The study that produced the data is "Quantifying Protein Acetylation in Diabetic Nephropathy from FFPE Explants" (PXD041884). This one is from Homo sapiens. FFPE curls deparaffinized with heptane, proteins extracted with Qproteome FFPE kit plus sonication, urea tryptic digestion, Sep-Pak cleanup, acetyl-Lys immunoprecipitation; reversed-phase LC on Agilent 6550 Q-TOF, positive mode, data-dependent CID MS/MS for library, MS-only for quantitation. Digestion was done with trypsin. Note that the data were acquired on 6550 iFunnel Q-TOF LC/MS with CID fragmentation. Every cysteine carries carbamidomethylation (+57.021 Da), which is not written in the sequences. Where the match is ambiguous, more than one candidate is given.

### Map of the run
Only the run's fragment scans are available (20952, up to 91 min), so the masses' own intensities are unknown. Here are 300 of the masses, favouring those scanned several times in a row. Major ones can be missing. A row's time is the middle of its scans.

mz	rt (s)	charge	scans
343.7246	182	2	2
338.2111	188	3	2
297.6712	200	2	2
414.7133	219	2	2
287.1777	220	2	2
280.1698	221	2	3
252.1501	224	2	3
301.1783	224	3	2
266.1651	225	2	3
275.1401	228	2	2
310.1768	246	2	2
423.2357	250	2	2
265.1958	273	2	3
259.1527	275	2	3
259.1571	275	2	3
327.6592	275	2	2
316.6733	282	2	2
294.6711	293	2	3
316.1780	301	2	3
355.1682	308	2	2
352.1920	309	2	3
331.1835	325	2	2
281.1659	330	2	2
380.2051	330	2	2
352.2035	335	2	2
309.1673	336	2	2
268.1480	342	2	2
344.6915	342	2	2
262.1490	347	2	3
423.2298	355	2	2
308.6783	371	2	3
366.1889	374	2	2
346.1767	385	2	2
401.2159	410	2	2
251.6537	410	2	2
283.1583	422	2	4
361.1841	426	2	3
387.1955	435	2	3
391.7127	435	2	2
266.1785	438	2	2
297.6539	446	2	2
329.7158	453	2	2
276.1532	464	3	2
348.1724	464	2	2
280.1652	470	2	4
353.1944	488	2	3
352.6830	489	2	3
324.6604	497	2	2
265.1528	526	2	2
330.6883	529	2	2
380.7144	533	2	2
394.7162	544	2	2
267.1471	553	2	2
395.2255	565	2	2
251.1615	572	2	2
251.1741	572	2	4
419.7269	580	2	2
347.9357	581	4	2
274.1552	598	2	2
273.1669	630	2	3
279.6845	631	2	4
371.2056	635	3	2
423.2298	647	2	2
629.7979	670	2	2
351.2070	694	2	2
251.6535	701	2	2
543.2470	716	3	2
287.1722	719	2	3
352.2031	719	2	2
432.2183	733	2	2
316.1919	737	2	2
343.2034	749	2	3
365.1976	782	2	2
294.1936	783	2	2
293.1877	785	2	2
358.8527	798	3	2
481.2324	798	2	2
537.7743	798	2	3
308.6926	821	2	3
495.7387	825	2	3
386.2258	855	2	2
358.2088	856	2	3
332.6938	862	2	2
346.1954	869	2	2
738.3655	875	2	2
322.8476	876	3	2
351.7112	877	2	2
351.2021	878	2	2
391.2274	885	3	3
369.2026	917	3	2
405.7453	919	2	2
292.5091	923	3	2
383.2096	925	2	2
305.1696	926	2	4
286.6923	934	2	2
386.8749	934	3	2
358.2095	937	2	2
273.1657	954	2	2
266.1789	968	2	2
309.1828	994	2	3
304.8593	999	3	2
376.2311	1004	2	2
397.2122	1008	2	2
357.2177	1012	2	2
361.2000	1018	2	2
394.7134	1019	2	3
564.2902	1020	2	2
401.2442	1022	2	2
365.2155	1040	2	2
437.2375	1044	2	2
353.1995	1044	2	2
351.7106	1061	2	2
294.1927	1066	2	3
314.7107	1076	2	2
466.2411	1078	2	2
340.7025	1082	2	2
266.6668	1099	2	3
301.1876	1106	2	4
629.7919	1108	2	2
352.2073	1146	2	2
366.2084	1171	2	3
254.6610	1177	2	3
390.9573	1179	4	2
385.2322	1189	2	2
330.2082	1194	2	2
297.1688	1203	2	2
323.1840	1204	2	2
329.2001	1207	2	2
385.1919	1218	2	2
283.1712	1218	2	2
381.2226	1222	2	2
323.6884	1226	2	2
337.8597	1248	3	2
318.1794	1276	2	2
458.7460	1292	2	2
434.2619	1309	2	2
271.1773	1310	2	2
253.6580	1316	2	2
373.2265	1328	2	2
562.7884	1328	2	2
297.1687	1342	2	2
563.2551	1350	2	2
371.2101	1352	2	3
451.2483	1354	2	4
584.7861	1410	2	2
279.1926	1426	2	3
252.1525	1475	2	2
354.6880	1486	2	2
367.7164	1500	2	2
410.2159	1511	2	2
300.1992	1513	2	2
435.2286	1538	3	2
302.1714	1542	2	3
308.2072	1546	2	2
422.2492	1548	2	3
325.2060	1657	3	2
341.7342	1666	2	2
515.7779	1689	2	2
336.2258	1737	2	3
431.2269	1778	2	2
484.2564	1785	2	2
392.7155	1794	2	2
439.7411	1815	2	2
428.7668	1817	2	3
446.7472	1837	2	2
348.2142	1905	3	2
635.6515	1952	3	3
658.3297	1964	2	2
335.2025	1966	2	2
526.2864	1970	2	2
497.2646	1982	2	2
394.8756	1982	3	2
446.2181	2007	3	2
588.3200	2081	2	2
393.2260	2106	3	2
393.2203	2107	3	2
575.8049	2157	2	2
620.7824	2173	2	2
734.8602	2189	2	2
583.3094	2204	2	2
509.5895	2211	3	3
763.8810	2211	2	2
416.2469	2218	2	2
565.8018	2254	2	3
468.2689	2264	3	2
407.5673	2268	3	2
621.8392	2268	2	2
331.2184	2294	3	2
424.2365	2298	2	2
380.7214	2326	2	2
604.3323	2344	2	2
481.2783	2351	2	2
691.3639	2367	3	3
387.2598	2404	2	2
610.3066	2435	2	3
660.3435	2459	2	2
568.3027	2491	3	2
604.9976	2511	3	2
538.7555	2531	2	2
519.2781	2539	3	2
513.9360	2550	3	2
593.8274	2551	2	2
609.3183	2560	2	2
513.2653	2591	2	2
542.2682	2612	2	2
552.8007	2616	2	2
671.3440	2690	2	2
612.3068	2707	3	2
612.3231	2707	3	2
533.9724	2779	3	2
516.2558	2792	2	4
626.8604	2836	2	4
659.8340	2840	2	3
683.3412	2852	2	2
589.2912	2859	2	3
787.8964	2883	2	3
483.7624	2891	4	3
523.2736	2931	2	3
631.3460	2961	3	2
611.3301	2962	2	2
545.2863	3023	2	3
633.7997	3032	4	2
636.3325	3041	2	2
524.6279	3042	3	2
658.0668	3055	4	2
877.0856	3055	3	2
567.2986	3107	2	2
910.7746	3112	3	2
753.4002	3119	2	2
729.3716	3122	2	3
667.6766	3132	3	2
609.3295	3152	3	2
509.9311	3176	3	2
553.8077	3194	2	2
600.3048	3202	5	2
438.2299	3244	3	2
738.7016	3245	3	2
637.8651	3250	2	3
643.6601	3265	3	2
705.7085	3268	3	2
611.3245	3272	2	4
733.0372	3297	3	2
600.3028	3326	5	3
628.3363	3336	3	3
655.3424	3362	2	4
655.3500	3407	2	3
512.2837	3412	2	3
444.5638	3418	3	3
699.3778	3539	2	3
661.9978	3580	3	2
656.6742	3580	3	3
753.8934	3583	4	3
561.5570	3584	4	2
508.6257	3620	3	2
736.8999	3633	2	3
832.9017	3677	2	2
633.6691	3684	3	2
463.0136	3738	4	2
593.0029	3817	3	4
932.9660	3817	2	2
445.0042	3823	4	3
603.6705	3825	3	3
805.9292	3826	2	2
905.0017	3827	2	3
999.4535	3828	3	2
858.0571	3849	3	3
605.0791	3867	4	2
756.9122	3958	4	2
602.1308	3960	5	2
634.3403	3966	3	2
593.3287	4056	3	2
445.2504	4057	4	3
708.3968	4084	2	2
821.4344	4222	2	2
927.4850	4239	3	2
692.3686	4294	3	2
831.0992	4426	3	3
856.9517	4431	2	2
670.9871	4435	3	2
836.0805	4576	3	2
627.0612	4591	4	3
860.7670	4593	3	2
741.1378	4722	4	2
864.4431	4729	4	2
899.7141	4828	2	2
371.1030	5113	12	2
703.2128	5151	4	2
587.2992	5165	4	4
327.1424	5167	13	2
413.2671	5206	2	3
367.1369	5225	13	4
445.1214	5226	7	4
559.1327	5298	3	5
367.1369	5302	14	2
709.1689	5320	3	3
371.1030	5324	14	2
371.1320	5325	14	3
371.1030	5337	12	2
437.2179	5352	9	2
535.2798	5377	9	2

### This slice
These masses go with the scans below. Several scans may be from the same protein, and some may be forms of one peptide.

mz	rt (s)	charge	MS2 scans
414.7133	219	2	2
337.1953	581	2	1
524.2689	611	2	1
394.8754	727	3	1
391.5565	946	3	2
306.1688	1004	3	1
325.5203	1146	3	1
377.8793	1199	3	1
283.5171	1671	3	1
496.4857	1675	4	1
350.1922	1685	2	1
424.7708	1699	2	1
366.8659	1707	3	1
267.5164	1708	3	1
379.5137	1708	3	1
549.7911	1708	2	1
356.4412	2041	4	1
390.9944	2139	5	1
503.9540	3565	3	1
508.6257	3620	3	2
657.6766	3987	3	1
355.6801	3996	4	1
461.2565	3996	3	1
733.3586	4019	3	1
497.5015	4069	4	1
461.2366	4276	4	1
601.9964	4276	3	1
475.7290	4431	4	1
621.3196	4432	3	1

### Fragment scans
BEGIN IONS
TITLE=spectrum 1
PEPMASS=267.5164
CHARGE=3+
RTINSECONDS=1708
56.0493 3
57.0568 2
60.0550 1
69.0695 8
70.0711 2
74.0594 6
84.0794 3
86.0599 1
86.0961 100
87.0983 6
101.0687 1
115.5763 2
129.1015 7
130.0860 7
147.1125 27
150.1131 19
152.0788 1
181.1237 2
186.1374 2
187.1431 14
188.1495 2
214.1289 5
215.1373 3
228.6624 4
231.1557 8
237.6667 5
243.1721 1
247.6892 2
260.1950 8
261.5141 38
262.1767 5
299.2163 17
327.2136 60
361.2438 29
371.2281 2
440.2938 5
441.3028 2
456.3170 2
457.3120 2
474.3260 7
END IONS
Annotated peaks: y1 at 147.1125, y1(2+) at 74.0594, y2 at 260.1950, y3 at 361.2438, y3(2+) at 181.1237, y4 at 474.3260, y4(2+) at 237.6667, b2 at 214.1289, b3 at 327.2136, b4 at 440.2938, y1-H2O at 129.1015, y1-NH3 at 130.0860, y2-NH3 at 243.1721, y4-H2O at 456.3170, y4-H2O(2+) at 228.6624, a2 at 186.1374, a3 at 299.2163, precursor-H2O(3+) at 261.5141, internal-LT-CO at 187.1431, internal-LT at 215.1373, internal-ILTL at 441.3028, imm K-NH3 at 84.0794, imm L/I at 86.0961, imm L/I isotope at 87.0983
Suggested sequence: RGILTLK
Confidence in the match: 0.70
Runners-up: n/a

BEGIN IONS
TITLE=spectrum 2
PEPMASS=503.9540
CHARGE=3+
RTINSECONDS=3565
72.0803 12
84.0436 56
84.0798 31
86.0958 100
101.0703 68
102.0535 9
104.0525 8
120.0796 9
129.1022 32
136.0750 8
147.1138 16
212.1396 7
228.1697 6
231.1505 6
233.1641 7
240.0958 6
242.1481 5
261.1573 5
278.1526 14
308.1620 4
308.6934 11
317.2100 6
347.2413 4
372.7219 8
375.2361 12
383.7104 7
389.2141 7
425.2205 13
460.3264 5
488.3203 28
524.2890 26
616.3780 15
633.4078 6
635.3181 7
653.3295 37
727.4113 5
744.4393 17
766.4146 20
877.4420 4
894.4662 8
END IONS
Annotated peaks: y1 at 147.1138, y2 at 278.1526, y3 at 425.2205, y4 at 524.2890, y5 at 653.3295, y6 at 766.4146, y6(2+) at 383.7104, y7 at 894.4662, b2 at 228.1697, b3 at 375.2361, b4 at 488.3203, b5 at 616.3780, b5(2+) at 308.6934, b6 at 744.4393, b6(2+) at 372.7219, y1-H2O at 129.1022, y5-H2O at 635.3181, y7-NH3 at 877.4420, b6-NH3 at 727.4113, a3 at 347.2413, a4 at 460.3264, internal-FL-CO at 233.1641, internal-LQ at 242.1481, internal-FL at 261.1573, internal-FLQ at 389.2141, imm V at 72.0803, imm E-H2O at 84.0436, imm K-NH3 at 84.0798, imm L/I at 86.0958, imm Q at 101.0703, imm E at 102.0535, imm M at 104.0525, imm F at 120.0796
Suggested sequence: KVFLQQLEVFMK
Confidence in the match: 0.99
Runners-up: n/a

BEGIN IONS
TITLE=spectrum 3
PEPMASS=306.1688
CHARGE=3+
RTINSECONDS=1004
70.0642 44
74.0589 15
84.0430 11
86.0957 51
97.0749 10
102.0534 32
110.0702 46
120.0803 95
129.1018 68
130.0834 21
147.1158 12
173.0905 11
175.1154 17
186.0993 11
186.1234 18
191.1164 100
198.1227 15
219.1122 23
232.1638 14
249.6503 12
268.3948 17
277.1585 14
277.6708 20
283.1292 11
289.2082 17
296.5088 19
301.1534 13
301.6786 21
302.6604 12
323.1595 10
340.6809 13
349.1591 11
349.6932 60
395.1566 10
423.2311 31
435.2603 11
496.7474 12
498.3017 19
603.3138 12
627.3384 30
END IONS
Annotated peaks: y1(2+) at 74.0589, y4 at 498.3017, y5 at 627.3384, y6(2+) at 349.6932, y7(2+) at 423.2311, b2 at 219.1122, y1-H2O at 129.1018, a2 at 191.1164, imm E-H2O at 84.0430, imm L/I at 86.0957, imm E at 102.0534, imm H at 110.0702, imm F at 120.0803
Suggested sequence: AFAETHIK
Confidence in the match: 0.99
Runners-up: n/a

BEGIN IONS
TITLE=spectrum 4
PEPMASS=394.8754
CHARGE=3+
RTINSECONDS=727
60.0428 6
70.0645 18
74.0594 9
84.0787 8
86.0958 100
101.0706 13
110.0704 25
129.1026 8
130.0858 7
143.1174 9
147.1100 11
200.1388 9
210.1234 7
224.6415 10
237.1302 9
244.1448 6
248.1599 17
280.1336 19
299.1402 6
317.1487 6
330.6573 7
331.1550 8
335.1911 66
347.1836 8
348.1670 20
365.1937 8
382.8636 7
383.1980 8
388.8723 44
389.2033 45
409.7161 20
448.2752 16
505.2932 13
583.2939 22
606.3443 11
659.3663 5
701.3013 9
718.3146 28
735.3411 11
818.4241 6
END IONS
Annotated peaks: none made
Suggested sequence: no reliable match

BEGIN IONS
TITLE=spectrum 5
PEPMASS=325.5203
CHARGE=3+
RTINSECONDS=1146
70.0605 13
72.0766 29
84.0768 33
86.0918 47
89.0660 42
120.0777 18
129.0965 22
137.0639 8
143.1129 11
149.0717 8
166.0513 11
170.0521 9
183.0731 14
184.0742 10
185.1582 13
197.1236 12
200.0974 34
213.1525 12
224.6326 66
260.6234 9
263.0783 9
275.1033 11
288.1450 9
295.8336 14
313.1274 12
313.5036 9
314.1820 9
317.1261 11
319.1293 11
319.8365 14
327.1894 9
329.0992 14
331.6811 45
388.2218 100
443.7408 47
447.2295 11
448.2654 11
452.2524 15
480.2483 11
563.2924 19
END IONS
Annotated peaks: y3 at 448.2654, y3(2+) at 224.6326, y4 at 563.2924, y5(2+) at 331.6811, y6(2+) at 388.2218, y7(2+) at 452.2524, b2 at 200.0974, y7-NH3(2+) at 443.7408, b2-NH3 at 183.0731, precursor-NH3(3+) at 319.8365
Suggested sequence: AQLVDMK(+14.02)R
Confidence in the match: 0.85
Runners-up: n/a

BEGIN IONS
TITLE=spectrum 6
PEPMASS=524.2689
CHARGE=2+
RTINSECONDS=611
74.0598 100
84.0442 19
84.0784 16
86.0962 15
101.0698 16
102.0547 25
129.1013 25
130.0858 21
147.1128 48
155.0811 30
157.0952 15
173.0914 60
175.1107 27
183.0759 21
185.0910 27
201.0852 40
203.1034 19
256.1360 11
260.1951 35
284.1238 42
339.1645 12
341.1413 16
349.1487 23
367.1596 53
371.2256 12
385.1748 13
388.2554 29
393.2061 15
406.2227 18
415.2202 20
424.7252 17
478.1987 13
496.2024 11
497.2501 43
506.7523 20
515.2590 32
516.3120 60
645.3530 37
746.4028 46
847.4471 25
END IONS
Annotated peaks: y1 at 147.1128, y2 at 260.1951, y3 at 388.2554, y4 at 516.3120, y5 at 645.3530, y6 at 746.4028, y7 at 847.4471, b2 at 201.0852, y1-H2O at 129.1013, y1-NH3 at 130.0858, y3-NH3 at 371.2256, y7-H2O(2+) at 415.2202, b2-H2O at 183.0759, b3-H2O at 284.1238, b4-H2O at 385.1748, a1 at 102.0547, a2 at 173.0914, precursor-H2O(2+) at 515.2590, internal-TT-H2O at 185.0910, internal-TT at 203.1034, imm T at 74.0598, imm E-H2O at 84.0442, imm L/I at 86.0962, imm Q at 101.0698
Suggested sequence: EATTEQQLK
Confidence in the match: 0.99
Runners-up: n/a

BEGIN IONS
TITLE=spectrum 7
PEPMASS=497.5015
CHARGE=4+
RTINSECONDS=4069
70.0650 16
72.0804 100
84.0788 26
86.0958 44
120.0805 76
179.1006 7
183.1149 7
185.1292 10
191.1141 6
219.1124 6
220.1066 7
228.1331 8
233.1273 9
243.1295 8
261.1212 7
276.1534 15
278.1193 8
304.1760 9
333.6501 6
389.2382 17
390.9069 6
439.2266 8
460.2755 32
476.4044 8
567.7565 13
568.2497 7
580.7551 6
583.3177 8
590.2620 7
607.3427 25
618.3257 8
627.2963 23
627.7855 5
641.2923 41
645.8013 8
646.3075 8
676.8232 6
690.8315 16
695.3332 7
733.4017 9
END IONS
Annotated peaks: y2 at 276.1534, y3 at 389.2382, y4 at 460.2755, y5 at 607.3427, y5(2+) at 304.1760, y12(2+) at 645.8013, y13(2+) at 695.3332, b2 at 228.1331, y11-NH3(2+) at 580.7551, internal-AL at 185.1292, internal-FA at 219.1124, imm V at 72.0804, imm L/I at 86.0958, imm F at 120.0805, y12(2+) isotope at 646.3075
Suggested sequence: LNAGEIVIGDGGFVFALEK with a calcium ion in place of two protons (+37.947 Da); the site is not settled
Confidence in the match: 0.40
Runners-up: n/a

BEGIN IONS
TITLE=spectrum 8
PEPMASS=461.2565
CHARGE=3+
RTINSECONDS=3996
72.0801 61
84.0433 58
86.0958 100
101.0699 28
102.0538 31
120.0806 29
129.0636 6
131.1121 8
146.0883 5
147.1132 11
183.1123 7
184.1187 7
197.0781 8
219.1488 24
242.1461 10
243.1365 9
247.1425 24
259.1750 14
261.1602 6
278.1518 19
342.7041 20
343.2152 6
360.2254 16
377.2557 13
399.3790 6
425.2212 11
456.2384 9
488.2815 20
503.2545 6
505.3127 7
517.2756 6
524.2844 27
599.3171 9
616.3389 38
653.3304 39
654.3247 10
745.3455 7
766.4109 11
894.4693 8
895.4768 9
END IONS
Compared with scan 2, this peptide measures about 128.09 Da lighter. The peaks in common include scan 2's y1, y2, y3, y4, y5, y6 and y7. Moved by the same mass: that scan's b3 to 247.1425 (b2 here), b4 to 360.2254 (b3 here), b5 to 488.2815 (b4 here), b6 to 616.3389 (b5 here).
Annotated peaks: y1 at 147.1132, y2 at 278.1518, y3 at 425.2212, y4 at 524.2844, y5 at 653.3304, y6 at 766.4109, y7 at 894.4693, b2 at 247.1425, b3 at 360.2254, b4 at 488.2815, b5 at 616.3389, y8-NH3(2+) at 503.2545, b5-NH3 at 599.3171, a2 at 219.1488, internal-LQ at 242.1461, internal-FL at 261.1602, internal-FLQQ at 517.2756, imm V at 72.0801, imm E-H2O at 84.0433, imm L/I at 86.0958, imm Q at 101.0699, imm E at 102.0538, imm F at 120.0806, y7 isotope at 895.4768
Suggested sequence: VFLQQLEVFMK
Confidence in the match: 0.99
Runners-up: n/a

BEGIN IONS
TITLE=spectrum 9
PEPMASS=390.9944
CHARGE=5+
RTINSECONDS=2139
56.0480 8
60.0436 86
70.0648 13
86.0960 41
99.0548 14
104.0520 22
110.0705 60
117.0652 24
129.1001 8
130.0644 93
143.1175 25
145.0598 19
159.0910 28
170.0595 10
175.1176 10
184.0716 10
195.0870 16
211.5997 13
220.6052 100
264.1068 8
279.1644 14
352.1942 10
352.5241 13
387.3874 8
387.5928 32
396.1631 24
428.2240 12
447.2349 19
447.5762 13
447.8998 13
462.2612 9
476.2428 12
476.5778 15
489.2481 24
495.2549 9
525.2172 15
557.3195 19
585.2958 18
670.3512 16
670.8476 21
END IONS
Annotated peaks: y1 at 175.1176, y4 at 557.3195, y4(2+) at 279.1644, y7(2+) at 462.2612, y8(3+) at 352.1942, y9(2+) at 585.2958, y10(3+) at 428.2240, y11(2+) at 670.3512, y11(3+) at 447.2349, y12(3+) at 476.2428, y13(3+) at 495.2549, b2 at 195.0870, b5 at 525.2172, b3-H2O at 264.1068, precursor-H2O(5+) at 387.3874, precursor-NH3(5+) at 387.5928, internal-GS-CO at 117.0652, internal-GS at 145.0598, imm S at 60.0436, imm P at 70.0648, imm L/I at 86.0960, imm M at 104.0520, imm H at 110.0705, imm W at 159.0910, y12(3+) isotope at 476.5778, y11(2+) isotope at 670.8476
Suggested sequence: HGSWGSGLDMHTKPWVR
Confidence in the match: 0.99
Runners-up: n/a

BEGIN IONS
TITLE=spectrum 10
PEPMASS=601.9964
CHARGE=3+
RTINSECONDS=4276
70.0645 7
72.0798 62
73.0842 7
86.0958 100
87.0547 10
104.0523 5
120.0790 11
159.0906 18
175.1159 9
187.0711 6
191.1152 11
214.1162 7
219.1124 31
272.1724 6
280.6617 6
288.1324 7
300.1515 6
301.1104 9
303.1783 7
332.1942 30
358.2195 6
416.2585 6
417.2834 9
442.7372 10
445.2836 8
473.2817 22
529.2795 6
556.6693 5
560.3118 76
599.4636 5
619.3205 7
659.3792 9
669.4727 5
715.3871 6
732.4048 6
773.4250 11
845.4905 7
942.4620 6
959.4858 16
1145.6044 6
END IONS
Annotated peaks: y1 at 175.1159, y2 at 303.1783, y3 at 416.2585, y4 at 473.2817, y5 at 560.3118, y5(2+) at 280.6617, y6 at 659.3792, y7 at 773.4250, y9 at 959.4858, b2 at 219.1124, b3 at 332.1942, b4 at 445.2836, b6 at 732.4048, b7 at 845.4905, b10 at 1145.6044, y8-H2O(2+) at 442.7372, y9-NH3 at 942.4620, a2 at 191.1152, a4 at 417.2834, internal-GE at 187.0711, internal-NV at 214.1162, internal-TW at 288.1324, imm V at 72.0798, imm L/I at 86.0958, imm N at 87.0547, imm F at 120.0790, imm W at 159.0906, imm V isotope at 73.0842
Suggested sequence: FALITWIGENVSGLQR
Confidence in the match: 0.99
Runners-up: n/a

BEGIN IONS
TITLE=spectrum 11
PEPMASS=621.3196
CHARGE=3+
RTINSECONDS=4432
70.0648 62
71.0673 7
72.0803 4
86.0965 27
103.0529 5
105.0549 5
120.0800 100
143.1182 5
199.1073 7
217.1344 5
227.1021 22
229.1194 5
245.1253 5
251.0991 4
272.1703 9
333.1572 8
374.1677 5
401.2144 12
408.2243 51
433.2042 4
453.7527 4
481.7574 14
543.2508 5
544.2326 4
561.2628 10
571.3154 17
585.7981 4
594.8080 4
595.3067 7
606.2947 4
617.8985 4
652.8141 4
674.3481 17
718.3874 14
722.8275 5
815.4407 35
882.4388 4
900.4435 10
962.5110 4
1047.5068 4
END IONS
Annotated peaks: y2 at 272.1703, y3 at 401.2144, y5 at 571.3154, y6 at 718.3874, y7 at 815.4407, y7(2+) at 408.2243, y8 at 962.5110, y8(2+) at 481.7574, y10(2+) at 594.8080, b3 at 333.1572, b5 at 561.2628, b6 at 674.3481, b8 at 900.4435, b9 at 1047.5068, y10-H2O(2+) at 585.7981, b5-H2O at 543.2508, b5-NH3 at 544.2326, b8-H2O at 882.4388, internal-PE-CO at 199.1073, internal-PE at 227.1021, internal-ID at 229.1194, internal-PEF at 374.1677, internal-GFID at 433.2042, imm P at 70.0648, imm L/I at 86.0965, imm F at 120.0800, imm P isotope at 71.0673
Suggested sequence: QGFIDLPEFPFGLEPR
Confidence in the match: 0.99
Runners-up: n/a

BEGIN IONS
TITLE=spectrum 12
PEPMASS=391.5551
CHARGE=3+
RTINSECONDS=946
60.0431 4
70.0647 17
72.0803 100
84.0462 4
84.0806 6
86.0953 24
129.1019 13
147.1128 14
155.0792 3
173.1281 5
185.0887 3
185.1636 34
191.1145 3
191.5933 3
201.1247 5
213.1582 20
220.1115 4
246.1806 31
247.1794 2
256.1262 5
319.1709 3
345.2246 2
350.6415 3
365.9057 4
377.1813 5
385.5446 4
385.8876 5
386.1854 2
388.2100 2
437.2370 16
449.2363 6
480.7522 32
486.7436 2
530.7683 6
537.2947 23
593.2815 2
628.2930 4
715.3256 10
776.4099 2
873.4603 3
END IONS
Annotated peaks: y7 at 873.4603, y7(2+) at 437.2370, y8(2+) at 480.7522, y9(2+) at 537.2947, b2 at 213.1582, a2 at 185.1636, internal-LS-CO at 173.1281, internal-LS at 201.1247, imm S at 60.0431, imm V at 72.0803, imm L/I at 86.0953
Suggested sequence: VLSLEEDVLR
Confidence in the match: 0.70
Runners-up: n/a

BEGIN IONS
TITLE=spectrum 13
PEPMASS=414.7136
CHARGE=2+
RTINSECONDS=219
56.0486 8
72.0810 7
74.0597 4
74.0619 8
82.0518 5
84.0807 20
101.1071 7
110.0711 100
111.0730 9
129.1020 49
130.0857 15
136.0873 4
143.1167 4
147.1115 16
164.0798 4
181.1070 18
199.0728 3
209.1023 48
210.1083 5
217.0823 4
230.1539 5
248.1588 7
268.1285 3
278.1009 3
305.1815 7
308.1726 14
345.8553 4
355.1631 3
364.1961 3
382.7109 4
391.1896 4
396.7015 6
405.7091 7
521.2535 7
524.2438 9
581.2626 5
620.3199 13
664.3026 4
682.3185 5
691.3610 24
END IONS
Annotated peaks: y1 at 147.1115, y2 at 248.1588, y3 at 305.1815, y5 at 521.2535, y6 at 620.3199, y7 at 691.3610, b2 at 209.1023, b3 at 308.1726, b5 at 524.2438, b6 at 581.2626, b7 at 682.3185, y1-H2O at 129.1020, y1-NH3 at 130.0857, y2-H2O at 230.1539, b7-H2O at 664.3026, a2 at 181.1070, precursor-H2O(2+) at 405.7091, internal-SE at 217.0823, imm V at 72.0810, imm T at 74.0597, imm K-NH3 at 84.0807, imm K at 101.1071, imm H at 110.0711, imm H isotope at 111.0730, b2 isotope at 210.1083
Suggested sequence: HAVSEGTK
Confidence in the match: 0.99
Runners-up: n/a

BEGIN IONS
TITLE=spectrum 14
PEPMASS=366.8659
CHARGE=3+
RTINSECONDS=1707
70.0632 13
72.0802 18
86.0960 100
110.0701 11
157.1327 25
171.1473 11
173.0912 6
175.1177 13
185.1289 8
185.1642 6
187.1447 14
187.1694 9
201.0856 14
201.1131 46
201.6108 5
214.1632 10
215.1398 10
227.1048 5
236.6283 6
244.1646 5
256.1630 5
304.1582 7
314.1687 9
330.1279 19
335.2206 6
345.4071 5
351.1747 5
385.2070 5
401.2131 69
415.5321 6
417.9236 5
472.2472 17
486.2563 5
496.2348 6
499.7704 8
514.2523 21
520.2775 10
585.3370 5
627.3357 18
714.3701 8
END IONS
Annotated peaks: y1 at 175.1177, y2 at 304.1582, y3 at 401.2131, y3(2+) at 201.1131, y4 at 472.2472, y4(2+) at 236.6283, y5 at 585.3370, y6 at 714.3701, b2 at 185.1289, b3 at 256.1630, b4 at 385.2070, b5 at 514.2523, b6 at 627.3357, b5-H2O at 496.2348, a2 at 157.1327, a5 at 486.2563, internal-AE-CO at 173.0912, internal-AE at 201.0856, internal-IAE at 314.1687, internal-AEE at 330.1279, imm P at 70.0632, imm L/I at 86.0960
Suggested sequence: AIAEELAPER
Confidence in the match: 0.99
Runners-up: n/a

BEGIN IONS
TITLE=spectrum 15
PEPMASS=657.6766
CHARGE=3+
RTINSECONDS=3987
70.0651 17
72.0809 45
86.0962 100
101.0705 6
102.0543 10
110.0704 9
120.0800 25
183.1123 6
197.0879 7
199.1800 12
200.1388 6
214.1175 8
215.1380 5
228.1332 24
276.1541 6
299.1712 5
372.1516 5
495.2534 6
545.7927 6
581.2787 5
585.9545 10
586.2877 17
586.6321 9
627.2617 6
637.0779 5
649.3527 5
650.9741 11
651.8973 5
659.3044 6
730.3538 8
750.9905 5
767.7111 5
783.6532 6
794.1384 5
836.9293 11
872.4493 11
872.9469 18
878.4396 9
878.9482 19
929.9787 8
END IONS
Annotated peaks: none made
Suggested sequence: unknown

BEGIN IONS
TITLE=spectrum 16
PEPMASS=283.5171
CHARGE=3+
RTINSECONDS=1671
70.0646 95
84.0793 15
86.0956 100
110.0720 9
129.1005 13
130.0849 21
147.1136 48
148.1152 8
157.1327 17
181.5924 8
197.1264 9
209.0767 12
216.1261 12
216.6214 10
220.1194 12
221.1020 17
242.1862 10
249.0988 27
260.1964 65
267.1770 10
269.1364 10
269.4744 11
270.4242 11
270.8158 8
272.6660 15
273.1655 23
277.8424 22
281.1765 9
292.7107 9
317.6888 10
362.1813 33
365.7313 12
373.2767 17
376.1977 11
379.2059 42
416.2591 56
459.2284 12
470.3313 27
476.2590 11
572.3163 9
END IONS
Annotated peaks: y1 at 147.1136, y2 at 260.1964, y3 at 373.2767, y4 at 470.3313, b3 at 379.2059, b4 at 476.2590, y1-H2O at 129.1005, y1-NH3 at 130.0849, y2-H2O at 242.1862, b2-NH3 at 249.0988, b3-NH3 at 362.1813, b3-NH3(2+) at 181.5924, b4-NH3 at 459.2284, b5-NH3 at 572.3163, precursor-NH3(3+) at 277.8424, imm P at 70.0646, imm K-NH3 at 84.0793, imm L/I at 86.0956, imm H at 110.0720, y1 isotope at 148.1152
Suggested sequence: QHLPLIK
Confidence in the match: 0.99
Runners-up: n/a

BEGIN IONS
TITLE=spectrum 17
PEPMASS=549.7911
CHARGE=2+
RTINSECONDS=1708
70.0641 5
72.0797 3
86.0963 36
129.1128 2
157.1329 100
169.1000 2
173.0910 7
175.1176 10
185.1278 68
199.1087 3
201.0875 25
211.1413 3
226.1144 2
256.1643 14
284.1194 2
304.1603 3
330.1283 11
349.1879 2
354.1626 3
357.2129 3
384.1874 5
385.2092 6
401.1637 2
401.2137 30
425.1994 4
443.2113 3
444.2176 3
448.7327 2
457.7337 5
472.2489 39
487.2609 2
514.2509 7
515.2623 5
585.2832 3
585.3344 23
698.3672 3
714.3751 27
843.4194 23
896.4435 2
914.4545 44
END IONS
The same neutral mass as scan 14, at another charge and at about the same time. The peaks in common include scan 14's b4, b5, y1, y2, y3, y4, y5 and y6.
Annotated peaks: y1 at 175.1176, y2 at 304.1603, y3 at 401.2137, y4 at 472.2489, y5 at 585.3344, y6 at 714.3751, y7 at 843.4194, y8 at 914.4545, y8(2+) at 457.7337, b2 at 185.1278, b3 at 256.1643, b4 at 385.2092, b5 at 514.2509, b7 at 698.3672, y3-NH3 at 384.1874, y8-H2O at 896.4435, a2 at 157.1329, a4 at 357.2129, internal-AE-CO at 173.0910, internal-AE at 201.0875, internal-AEE at 330.1283, internal-IAEE at 443.2113, imm P at 70.0641, imm L/I at 86.0963, imm R at 129.1128
Suggested sequence: AIAEELAPER
Confidence in the match: 0.99
Runners-up: n/a

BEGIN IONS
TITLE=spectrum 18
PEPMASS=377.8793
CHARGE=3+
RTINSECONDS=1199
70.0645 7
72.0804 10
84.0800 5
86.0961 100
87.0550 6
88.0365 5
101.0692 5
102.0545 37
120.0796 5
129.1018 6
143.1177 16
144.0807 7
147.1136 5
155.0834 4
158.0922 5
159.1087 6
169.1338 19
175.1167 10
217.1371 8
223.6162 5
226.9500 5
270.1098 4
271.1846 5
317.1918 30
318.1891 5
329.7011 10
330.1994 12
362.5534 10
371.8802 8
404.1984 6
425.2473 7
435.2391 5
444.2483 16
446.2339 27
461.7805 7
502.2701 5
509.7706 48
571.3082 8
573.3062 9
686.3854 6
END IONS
Annotated peaks: y1 at 175.1167, y3 at 317.1918, y4 at 446.2339, y8(2+) at 444.2483, y9(2+) at 509.7706, b5 at 573.3062, b6 at 686.3854, y1-NH3 at 158.0922, y8-H2O(2+) at 435.2391, a2 at 217.1371, precursor-H2O(3+) at 371.8802, imm L/I at 86.0961, imm E at 102.0545
Suggested sequence: LMK(+14.02)EGLEAAR
Confidence in the match: 0.70
Runners-up: LMKE(+14.02)GLEAAR (prob. 0.15)

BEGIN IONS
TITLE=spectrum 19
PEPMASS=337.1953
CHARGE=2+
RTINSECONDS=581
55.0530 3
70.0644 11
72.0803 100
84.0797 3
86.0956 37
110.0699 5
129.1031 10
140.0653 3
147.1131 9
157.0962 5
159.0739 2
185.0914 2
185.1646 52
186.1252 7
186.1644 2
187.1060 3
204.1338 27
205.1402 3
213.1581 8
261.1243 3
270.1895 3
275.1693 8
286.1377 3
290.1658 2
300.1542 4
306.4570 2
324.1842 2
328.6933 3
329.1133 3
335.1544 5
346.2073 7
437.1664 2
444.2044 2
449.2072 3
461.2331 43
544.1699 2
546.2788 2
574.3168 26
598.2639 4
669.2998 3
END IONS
Annotated peaks: y1 at 147.1131, y2 at 204.1338, y3 at 275.1693, y4 at 346.2073, y5 at 461.2331, y6 at 574.3168, b2 at 213.1581, y1-H2O at 129.1031, y2-NH3 at 187.1060, y5-NH3 at 444.2044, a2 at 185.1646, internal-LDA at 300.1542, imm V at 72.0803, imm K-NH3 at 84.0797, imm L/I at 86.0956
Suggested sequence: VLDAAGK
Confidence in the match: 0.99
Runners-up: n/a

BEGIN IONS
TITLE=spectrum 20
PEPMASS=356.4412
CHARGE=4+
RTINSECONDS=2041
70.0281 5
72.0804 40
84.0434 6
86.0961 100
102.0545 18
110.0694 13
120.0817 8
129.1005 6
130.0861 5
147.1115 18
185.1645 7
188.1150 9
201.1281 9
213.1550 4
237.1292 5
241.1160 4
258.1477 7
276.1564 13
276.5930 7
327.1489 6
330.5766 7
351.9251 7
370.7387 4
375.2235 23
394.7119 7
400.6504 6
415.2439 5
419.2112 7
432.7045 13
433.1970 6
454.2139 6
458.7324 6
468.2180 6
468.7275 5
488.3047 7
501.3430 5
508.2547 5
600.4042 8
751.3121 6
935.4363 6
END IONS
Annotated peaks: y1 at 147.1115, y2 at 276.1564, y3 at 375.2235, y3(2+) at 188.1150, y4 at 488.3047, b6 at 751.3121, b7(2+) at 432.7045, b8 at 935.4363, b8(2+) at 468.2180, y1-H2O at 129.1005, y1-NH3 at 130.0861, y2-H2O at 258.1477, a1 at 102.0545, imm V at 72.0804, imm E-H2O at 84.0434, imm L/I at 86.0961, imm H at 110.0694, imm F at 120.0817
Suggested sequence: EHHFEAIALVEK
Confidence in the match: 0.99
Runners-up: n/a

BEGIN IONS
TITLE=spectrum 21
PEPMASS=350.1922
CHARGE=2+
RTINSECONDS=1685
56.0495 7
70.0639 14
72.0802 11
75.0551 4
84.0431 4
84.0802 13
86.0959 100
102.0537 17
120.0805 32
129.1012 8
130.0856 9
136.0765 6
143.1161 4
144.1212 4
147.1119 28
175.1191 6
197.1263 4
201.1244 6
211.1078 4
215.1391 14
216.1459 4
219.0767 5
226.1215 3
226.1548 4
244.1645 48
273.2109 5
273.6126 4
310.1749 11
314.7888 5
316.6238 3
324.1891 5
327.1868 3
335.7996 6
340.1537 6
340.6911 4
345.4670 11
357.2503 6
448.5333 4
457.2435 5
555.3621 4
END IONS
Annotated peaks: none made
Suggested sequence: unknown

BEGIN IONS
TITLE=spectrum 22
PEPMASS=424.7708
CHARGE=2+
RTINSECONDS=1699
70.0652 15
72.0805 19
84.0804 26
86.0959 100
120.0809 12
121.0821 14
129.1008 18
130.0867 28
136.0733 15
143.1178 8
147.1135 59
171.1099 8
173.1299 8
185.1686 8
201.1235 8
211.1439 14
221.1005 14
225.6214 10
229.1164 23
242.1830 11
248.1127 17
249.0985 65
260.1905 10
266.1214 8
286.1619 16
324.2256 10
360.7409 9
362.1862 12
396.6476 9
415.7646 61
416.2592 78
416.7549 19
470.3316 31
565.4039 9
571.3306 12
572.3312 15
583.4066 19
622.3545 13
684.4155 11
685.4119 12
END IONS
Annotated peaks: y1 at 147.1135, y4 at 470.3316, y5 at 583.4066, y6(2+) at 360.7409, b2 at 266.1214, y1-H2O at 129.1008, y1-NH3 at 130.0867, y2-H2O at 242.1830, b2-H2O at 248.1127, b2-NH3 at 249.0985, b3-NH3 at 362.1862, b5-H2O at 571.3306, b6-H2O at 684.4155, b6-NH3 at 685.4119, precursor-H2O(2+) at 415.7646, precursor-NH3(2+) at 416.2592, internal-LP at 211.1439, internal-LPL at 324.2256, imm P at 70.0652, imm K-NH3 at 84.0804, imm L/I at 86.0959
Suggested sequence: QHLPLIK
Confidence in the match: 0.98
Runners-up: n/a

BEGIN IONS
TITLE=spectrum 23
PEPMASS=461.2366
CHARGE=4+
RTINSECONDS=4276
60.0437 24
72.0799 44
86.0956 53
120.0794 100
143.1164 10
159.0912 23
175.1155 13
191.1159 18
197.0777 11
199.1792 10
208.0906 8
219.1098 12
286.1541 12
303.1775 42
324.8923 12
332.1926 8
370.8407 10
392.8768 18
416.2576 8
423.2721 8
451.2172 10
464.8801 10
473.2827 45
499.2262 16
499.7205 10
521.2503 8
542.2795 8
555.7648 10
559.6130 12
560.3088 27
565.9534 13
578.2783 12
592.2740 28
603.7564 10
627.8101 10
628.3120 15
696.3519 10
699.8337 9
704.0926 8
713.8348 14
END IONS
Compared with scan 10, this peptide measures about 37.95 Da heavier. Recurring here: scan 10's b2, b3, y1, y2, y3, y4 and y5.
Annotated peaks: y1 at 175.1155, y2 at 303.1775, y3 at 416.2576, y4 at 473.2827, y5 at 560.3088, y9(2+) at 499.2262, y10(2+) at 555.7648, b2 at 219.1098, b3 at 332.1926, y2-NH3 at 286.1541, a2 at 191.1159, imm S at 60.0437, imm V at 72.0799, imm L/I at 86.0956, imm F at 120.0794, imm W at 159.0912
Suggested sequence: FALITWIGENVSGLQR with a calcium ion in place of two protons (+37.947 Da) (unlocalised)
Confidence in the match: 0.90
Runners-up: n/a

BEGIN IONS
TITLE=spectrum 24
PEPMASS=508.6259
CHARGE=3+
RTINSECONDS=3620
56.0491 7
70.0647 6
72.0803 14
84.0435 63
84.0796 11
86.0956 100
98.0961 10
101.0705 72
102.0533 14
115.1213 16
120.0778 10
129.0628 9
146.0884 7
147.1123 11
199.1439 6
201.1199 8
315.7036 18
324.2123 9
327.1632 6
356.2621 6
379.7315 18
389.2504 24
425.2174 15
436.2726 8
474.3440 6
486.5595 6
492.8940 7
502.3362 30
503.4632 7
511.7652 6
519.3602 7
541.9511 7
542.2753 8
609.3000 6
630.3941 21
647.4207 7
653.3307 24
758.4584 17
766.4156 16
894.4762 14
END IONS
Compared with scan 2, this peptide measures about 14.02 Da heavier. Shared peaks include that scan's y1, y3, y5, y6 and y7. Moved by the same mass, divided by the ion's charge: scan 2's b3 to 389.2504, b4 to 502.3362, b5 to 630.3941, b5(2+) to 315.7036, b6 to 758.4584.
Annotated peaks: y1 at 147.1123, y3 at 425.2174, y5 at 653.3307, y6 at 766.4156, y7 at 894.4762, y8(2+) at 511.7652, b3 at 389.2504, b4 at 502.3362, b5 at 630.3941, b5(2+) at 315.7036, b6 at 758.4584, b6(2+) at 379.7315, b7(2+) at 436.2726, a1 at 115.1213, a4 at 474.3440, imm V at 72.0803, imm E-H2O at 84.0435, imm K-NH3 at 84.0796, imm L/I at 86.0956, imm Q at 101.0705, imm E at 102.0533, imm F at 120.0778
Suggested sequence: K(+14.02)VFLQQLEVFMK
Confidence in the match: 0.85
Runners-up: n/a

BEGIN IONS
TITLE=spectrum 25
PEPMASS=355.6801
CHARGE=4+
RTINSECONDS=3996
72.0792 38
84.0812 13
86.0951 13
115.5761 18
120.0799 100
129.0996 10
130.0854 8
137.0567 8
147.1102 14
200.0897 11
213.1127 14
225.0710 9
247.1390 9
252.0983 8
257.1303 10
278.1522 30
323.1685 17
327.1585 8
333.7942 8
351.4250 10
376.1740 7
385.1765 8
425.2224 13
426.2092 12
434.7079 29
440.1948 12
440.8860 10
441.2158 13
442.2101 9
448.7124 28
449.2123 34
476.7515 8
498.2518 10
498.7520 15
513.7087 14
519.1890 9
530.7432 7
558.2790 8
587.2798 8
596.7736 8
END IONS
Compared with scan 8, this peptide measures about 37.94 Da heavier. Shared peaks include that scan's b2, y1, y2 and y3.
Annotated peaks: y1 at 147.1102, y2 at 278.1522, y3 at 425.2224, y3(2+) at 213.1127, y8(2+) at 530.7432, y9(2+) at 587.2798, b2 at 247.1390, y1-NH3 at 130.0854, precursor-NH3(4+) at 351.4250, imm V at 72.0792, imm K-NH3 at 84.0812, imm L/I at 86.0951, imm F at 120.0799
Suggested sequence: VFLQQLEVFMK + a calcium ion in place of two protons (+37.947 Da) (site open)
Confidence in the match: 0.90
Runners-up: n/a

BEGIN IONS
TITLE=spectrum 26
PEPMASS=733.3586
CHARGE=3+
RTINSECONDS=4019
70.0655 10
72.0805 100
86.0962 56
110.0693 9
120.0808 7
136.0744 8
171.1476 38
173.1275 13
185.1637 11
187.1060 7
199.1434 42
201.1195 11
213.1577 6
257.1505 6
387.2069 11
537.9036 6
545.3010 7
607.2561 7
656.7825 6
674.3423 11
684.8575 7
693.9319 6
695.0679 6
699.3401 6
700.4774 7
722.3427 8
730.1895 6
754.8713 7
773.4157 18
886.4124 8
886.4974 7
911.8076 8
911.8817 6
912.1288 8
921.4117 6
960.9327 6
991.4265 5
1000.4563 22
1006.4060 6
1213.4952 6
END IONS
Annotated peaks: y5 at 545.3010, y6 at 674.3423, y7 at 773.4157, y7(2+) at 387.2069, y8 at 886.4974, y14(2+) at 754.8713, y18(2+) at 1000.4563, b2 at 199.1434, b11 at 1213.4952, a2 at 171.1476, internal-VL-CO at 185.1637, internal-VL at 213.1577, imm V at 72.0805, imm L/I at 86.0962, imm F at 120.0808
Suggested sequence: VVNDDFSEVADVLVEDGVVR with a sodium ion in place of a proton (+21.982 Da); the site is not settled
Confidence in the match: 0.40
Runners-up: n/a

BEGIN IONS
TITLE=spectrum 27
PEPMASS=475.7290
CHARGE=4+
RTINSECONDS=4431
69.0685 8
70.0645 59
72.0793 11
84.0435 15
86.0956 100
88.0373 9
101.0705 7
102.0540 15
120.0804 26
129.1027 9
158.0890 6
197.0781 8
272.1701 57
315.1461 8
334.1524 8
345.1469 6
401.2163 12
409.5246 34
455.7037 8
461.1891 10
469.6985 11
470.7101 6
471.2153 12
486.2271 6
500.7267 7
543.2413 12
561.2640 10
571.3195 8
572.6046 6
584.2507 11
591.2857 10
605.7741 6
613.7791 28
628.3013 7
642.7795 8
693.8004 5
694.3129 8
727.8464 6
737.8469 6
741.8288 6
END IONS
Annotated peaks: y2 at 272.1701, y3 at 401.2163, y5 at 571.3195, y10(2+) at 613.7791, y12(2+) at 727.8464, b5 at 561.2640, b3-H2O at 315.1461, a1 at 101.0705, imm P at 70.0645, imm E-H2O at 84.0435, imm L/I at 86.0956, imm E at 102.0540, imm F at 120.0804
Suggested sequence: QGFIDLPEFPFGLEPR, carrying a calcium ion in place of two protons (+37.947 Da) at an undetermined site
Confidence in the match: 0.40
Runners-up: n/a

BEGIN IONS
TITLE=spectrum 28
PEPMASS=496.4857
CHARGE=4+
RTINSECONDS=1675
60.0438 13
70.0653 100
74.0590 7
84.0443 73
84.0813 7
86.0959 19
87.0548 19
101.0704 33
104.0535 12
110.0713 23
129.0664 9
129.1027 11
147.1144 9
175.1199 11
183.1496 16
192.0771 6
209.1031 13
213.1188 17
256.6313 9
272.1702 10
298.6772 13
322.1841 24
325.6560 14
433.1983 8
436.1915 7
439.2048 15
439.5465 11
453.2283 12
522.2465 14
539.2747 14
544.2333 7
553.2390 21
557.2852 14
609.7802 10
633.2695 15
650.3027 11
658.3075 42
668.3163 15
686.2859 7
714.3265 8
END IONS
Annotated peaks: y1 at 147.1144, y1(2+) at 74.0590, y5 at 633.2695, y7(2+) at 436.1915, y9(2+) at 553.2390, y10(2+) at 609.7802, y11(2+) at 658.3075, y11(3+) at 439.2048, b2 at 209.1031, b3 at 322.1841, b4 at 453.2283, b6 at 668.3163, y1-H2O at 129.1027, y9-H2O(2+) at 544.2333, b5-H2O at 522.2465, b6-H2O at 650.3027, b6-H2O(2+) at 325.6560, imm S at 60.0438, imm P at 70.0653, imm Q-NH3 at 84.0443, imm K-NH3 at 84.0813, imm L/I at 86.0959, imm N at 87.0548, imm Q at 101.0704, imm M at 104.0535, imm H at 110.0713
Suggested sequence: AHLMSQPLAYHTPDCNK
Confidence in the match: 0.99
Runners-up: n/a

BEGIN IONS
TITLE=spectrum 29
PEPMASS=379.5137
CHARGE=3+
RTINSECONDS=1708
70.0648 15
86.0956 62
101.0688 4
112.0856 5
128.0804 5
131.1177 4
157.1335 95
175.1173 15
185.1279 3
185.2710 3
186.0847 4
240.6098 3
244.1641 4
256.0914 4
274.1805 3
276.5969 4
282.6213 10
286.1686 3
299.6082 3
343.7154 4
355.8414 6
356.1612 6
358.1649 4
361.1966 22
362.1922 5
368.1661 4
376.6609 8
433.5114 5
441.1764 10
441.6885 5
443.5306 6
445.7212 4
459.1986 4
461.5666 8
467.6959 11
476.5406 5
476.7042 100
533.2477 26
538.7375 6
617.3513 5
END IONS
Annotated peaks: none made
Suggested sequence: no confident match

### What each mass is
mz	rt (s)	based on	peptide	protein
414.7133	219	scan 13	HAVSEGTK	H2BC5 (or a close relative)
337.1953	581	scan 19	VLDAAGK	DPYS
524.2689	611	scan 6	EATTEQQLK	BHMT
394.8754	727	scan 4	unlabelled	-
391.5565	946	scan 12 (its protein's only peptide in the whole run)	VLSLEEDVLR (uncertain)	STAB2, if the peptide is right (rests on one peptide)
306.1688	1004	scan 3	AFAETHIK	LRPPRC
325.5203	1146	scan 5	AQLVDMK(+14.02)R	FGA
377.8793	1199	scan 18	LMK(+14.02)EGLEAAR (site uncertain)	BHMT
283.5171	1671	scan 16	QHLPLIK	FGA
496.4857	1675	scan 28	AHLMSQPLAYHTPDCNK	BHMT
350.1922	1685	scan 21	unlabelled	-
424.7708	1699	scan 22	QHLPLIK	FGA
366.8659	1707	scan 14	AIAEELAPER	BHMT (or a close relative)
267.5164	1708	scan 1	RGILTLK (uncertain)	ACTG1 (or a close relative), if the peptide is right
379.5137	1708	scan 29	unlabelled	-
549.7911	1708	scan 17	AIAEELAPER	BHMT (or a close relative)
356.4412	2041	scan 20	EHHFEAIALVEK	AKR7A2
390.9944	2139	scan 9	HGSWGSGLDMHTKPWVR	BHMT
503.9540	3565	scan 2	KVFLQQLEVFMK	BHMT
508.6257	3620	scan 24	K(+14.02)VFLQQLEVFMK	BHMT
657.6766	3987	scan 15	unlabelled	-
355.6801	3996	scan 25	VFLQQLEVFMK and a calcium ion in place of two protons (+37.947 Da), position not fixed by the fragments	BHMT
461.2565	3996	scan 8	VFLQQLEVFMK	BHMT
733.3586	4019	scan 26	VVNDDFSEVADVLVEDGVVR, carrying a sodium ion in place of a proton (+21.982 Da) at an undetermined site (only a guess)	DPYS, if the peptide is right
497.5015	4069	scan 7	LNAGEIVIGDGGFVFALEK plus a calcium ion in place of two protons (+37.947 Da), site not determined (only a guess)	BHMT, if the peptide is right
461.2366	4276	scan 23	FALITWIGENVSGLQR + a calcium ion in place of two protons (+37.947 Da) (site open)	COTL1
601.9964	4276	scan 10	FALITWIGENVSGLQR	COTL1
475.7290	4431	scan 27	QGFIDLPEFPFGLEPR with a calcium ion in place of two protons (+37.947 Da); the site is not settled (only a guess)	BHMT, if the peptide is right
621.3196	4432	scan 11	QGFIDLPEFPFGLEPR	BHMT

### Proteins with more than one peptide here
- Scans 2, 6, 8, 9, 11, 14, 17, 18, 24, 25 and 28: 8 peptides of Betaine--homocysteine S-methyltransferase 1 (BHMT, Q93088). These scans cover residues 139-150, 230-239, 242-274, 309-318, 328-344 and 387-395 of its 406 residues. 1 of the peptides could also come from a close relative. Scans 7 and 27 may belong here too.
- Scans 5, 16 and 22: 2 peptides of Fibrinogen alpha chain (FGA, P02671). These scans cover residues 161-168 and 219-225 of its 866 residues.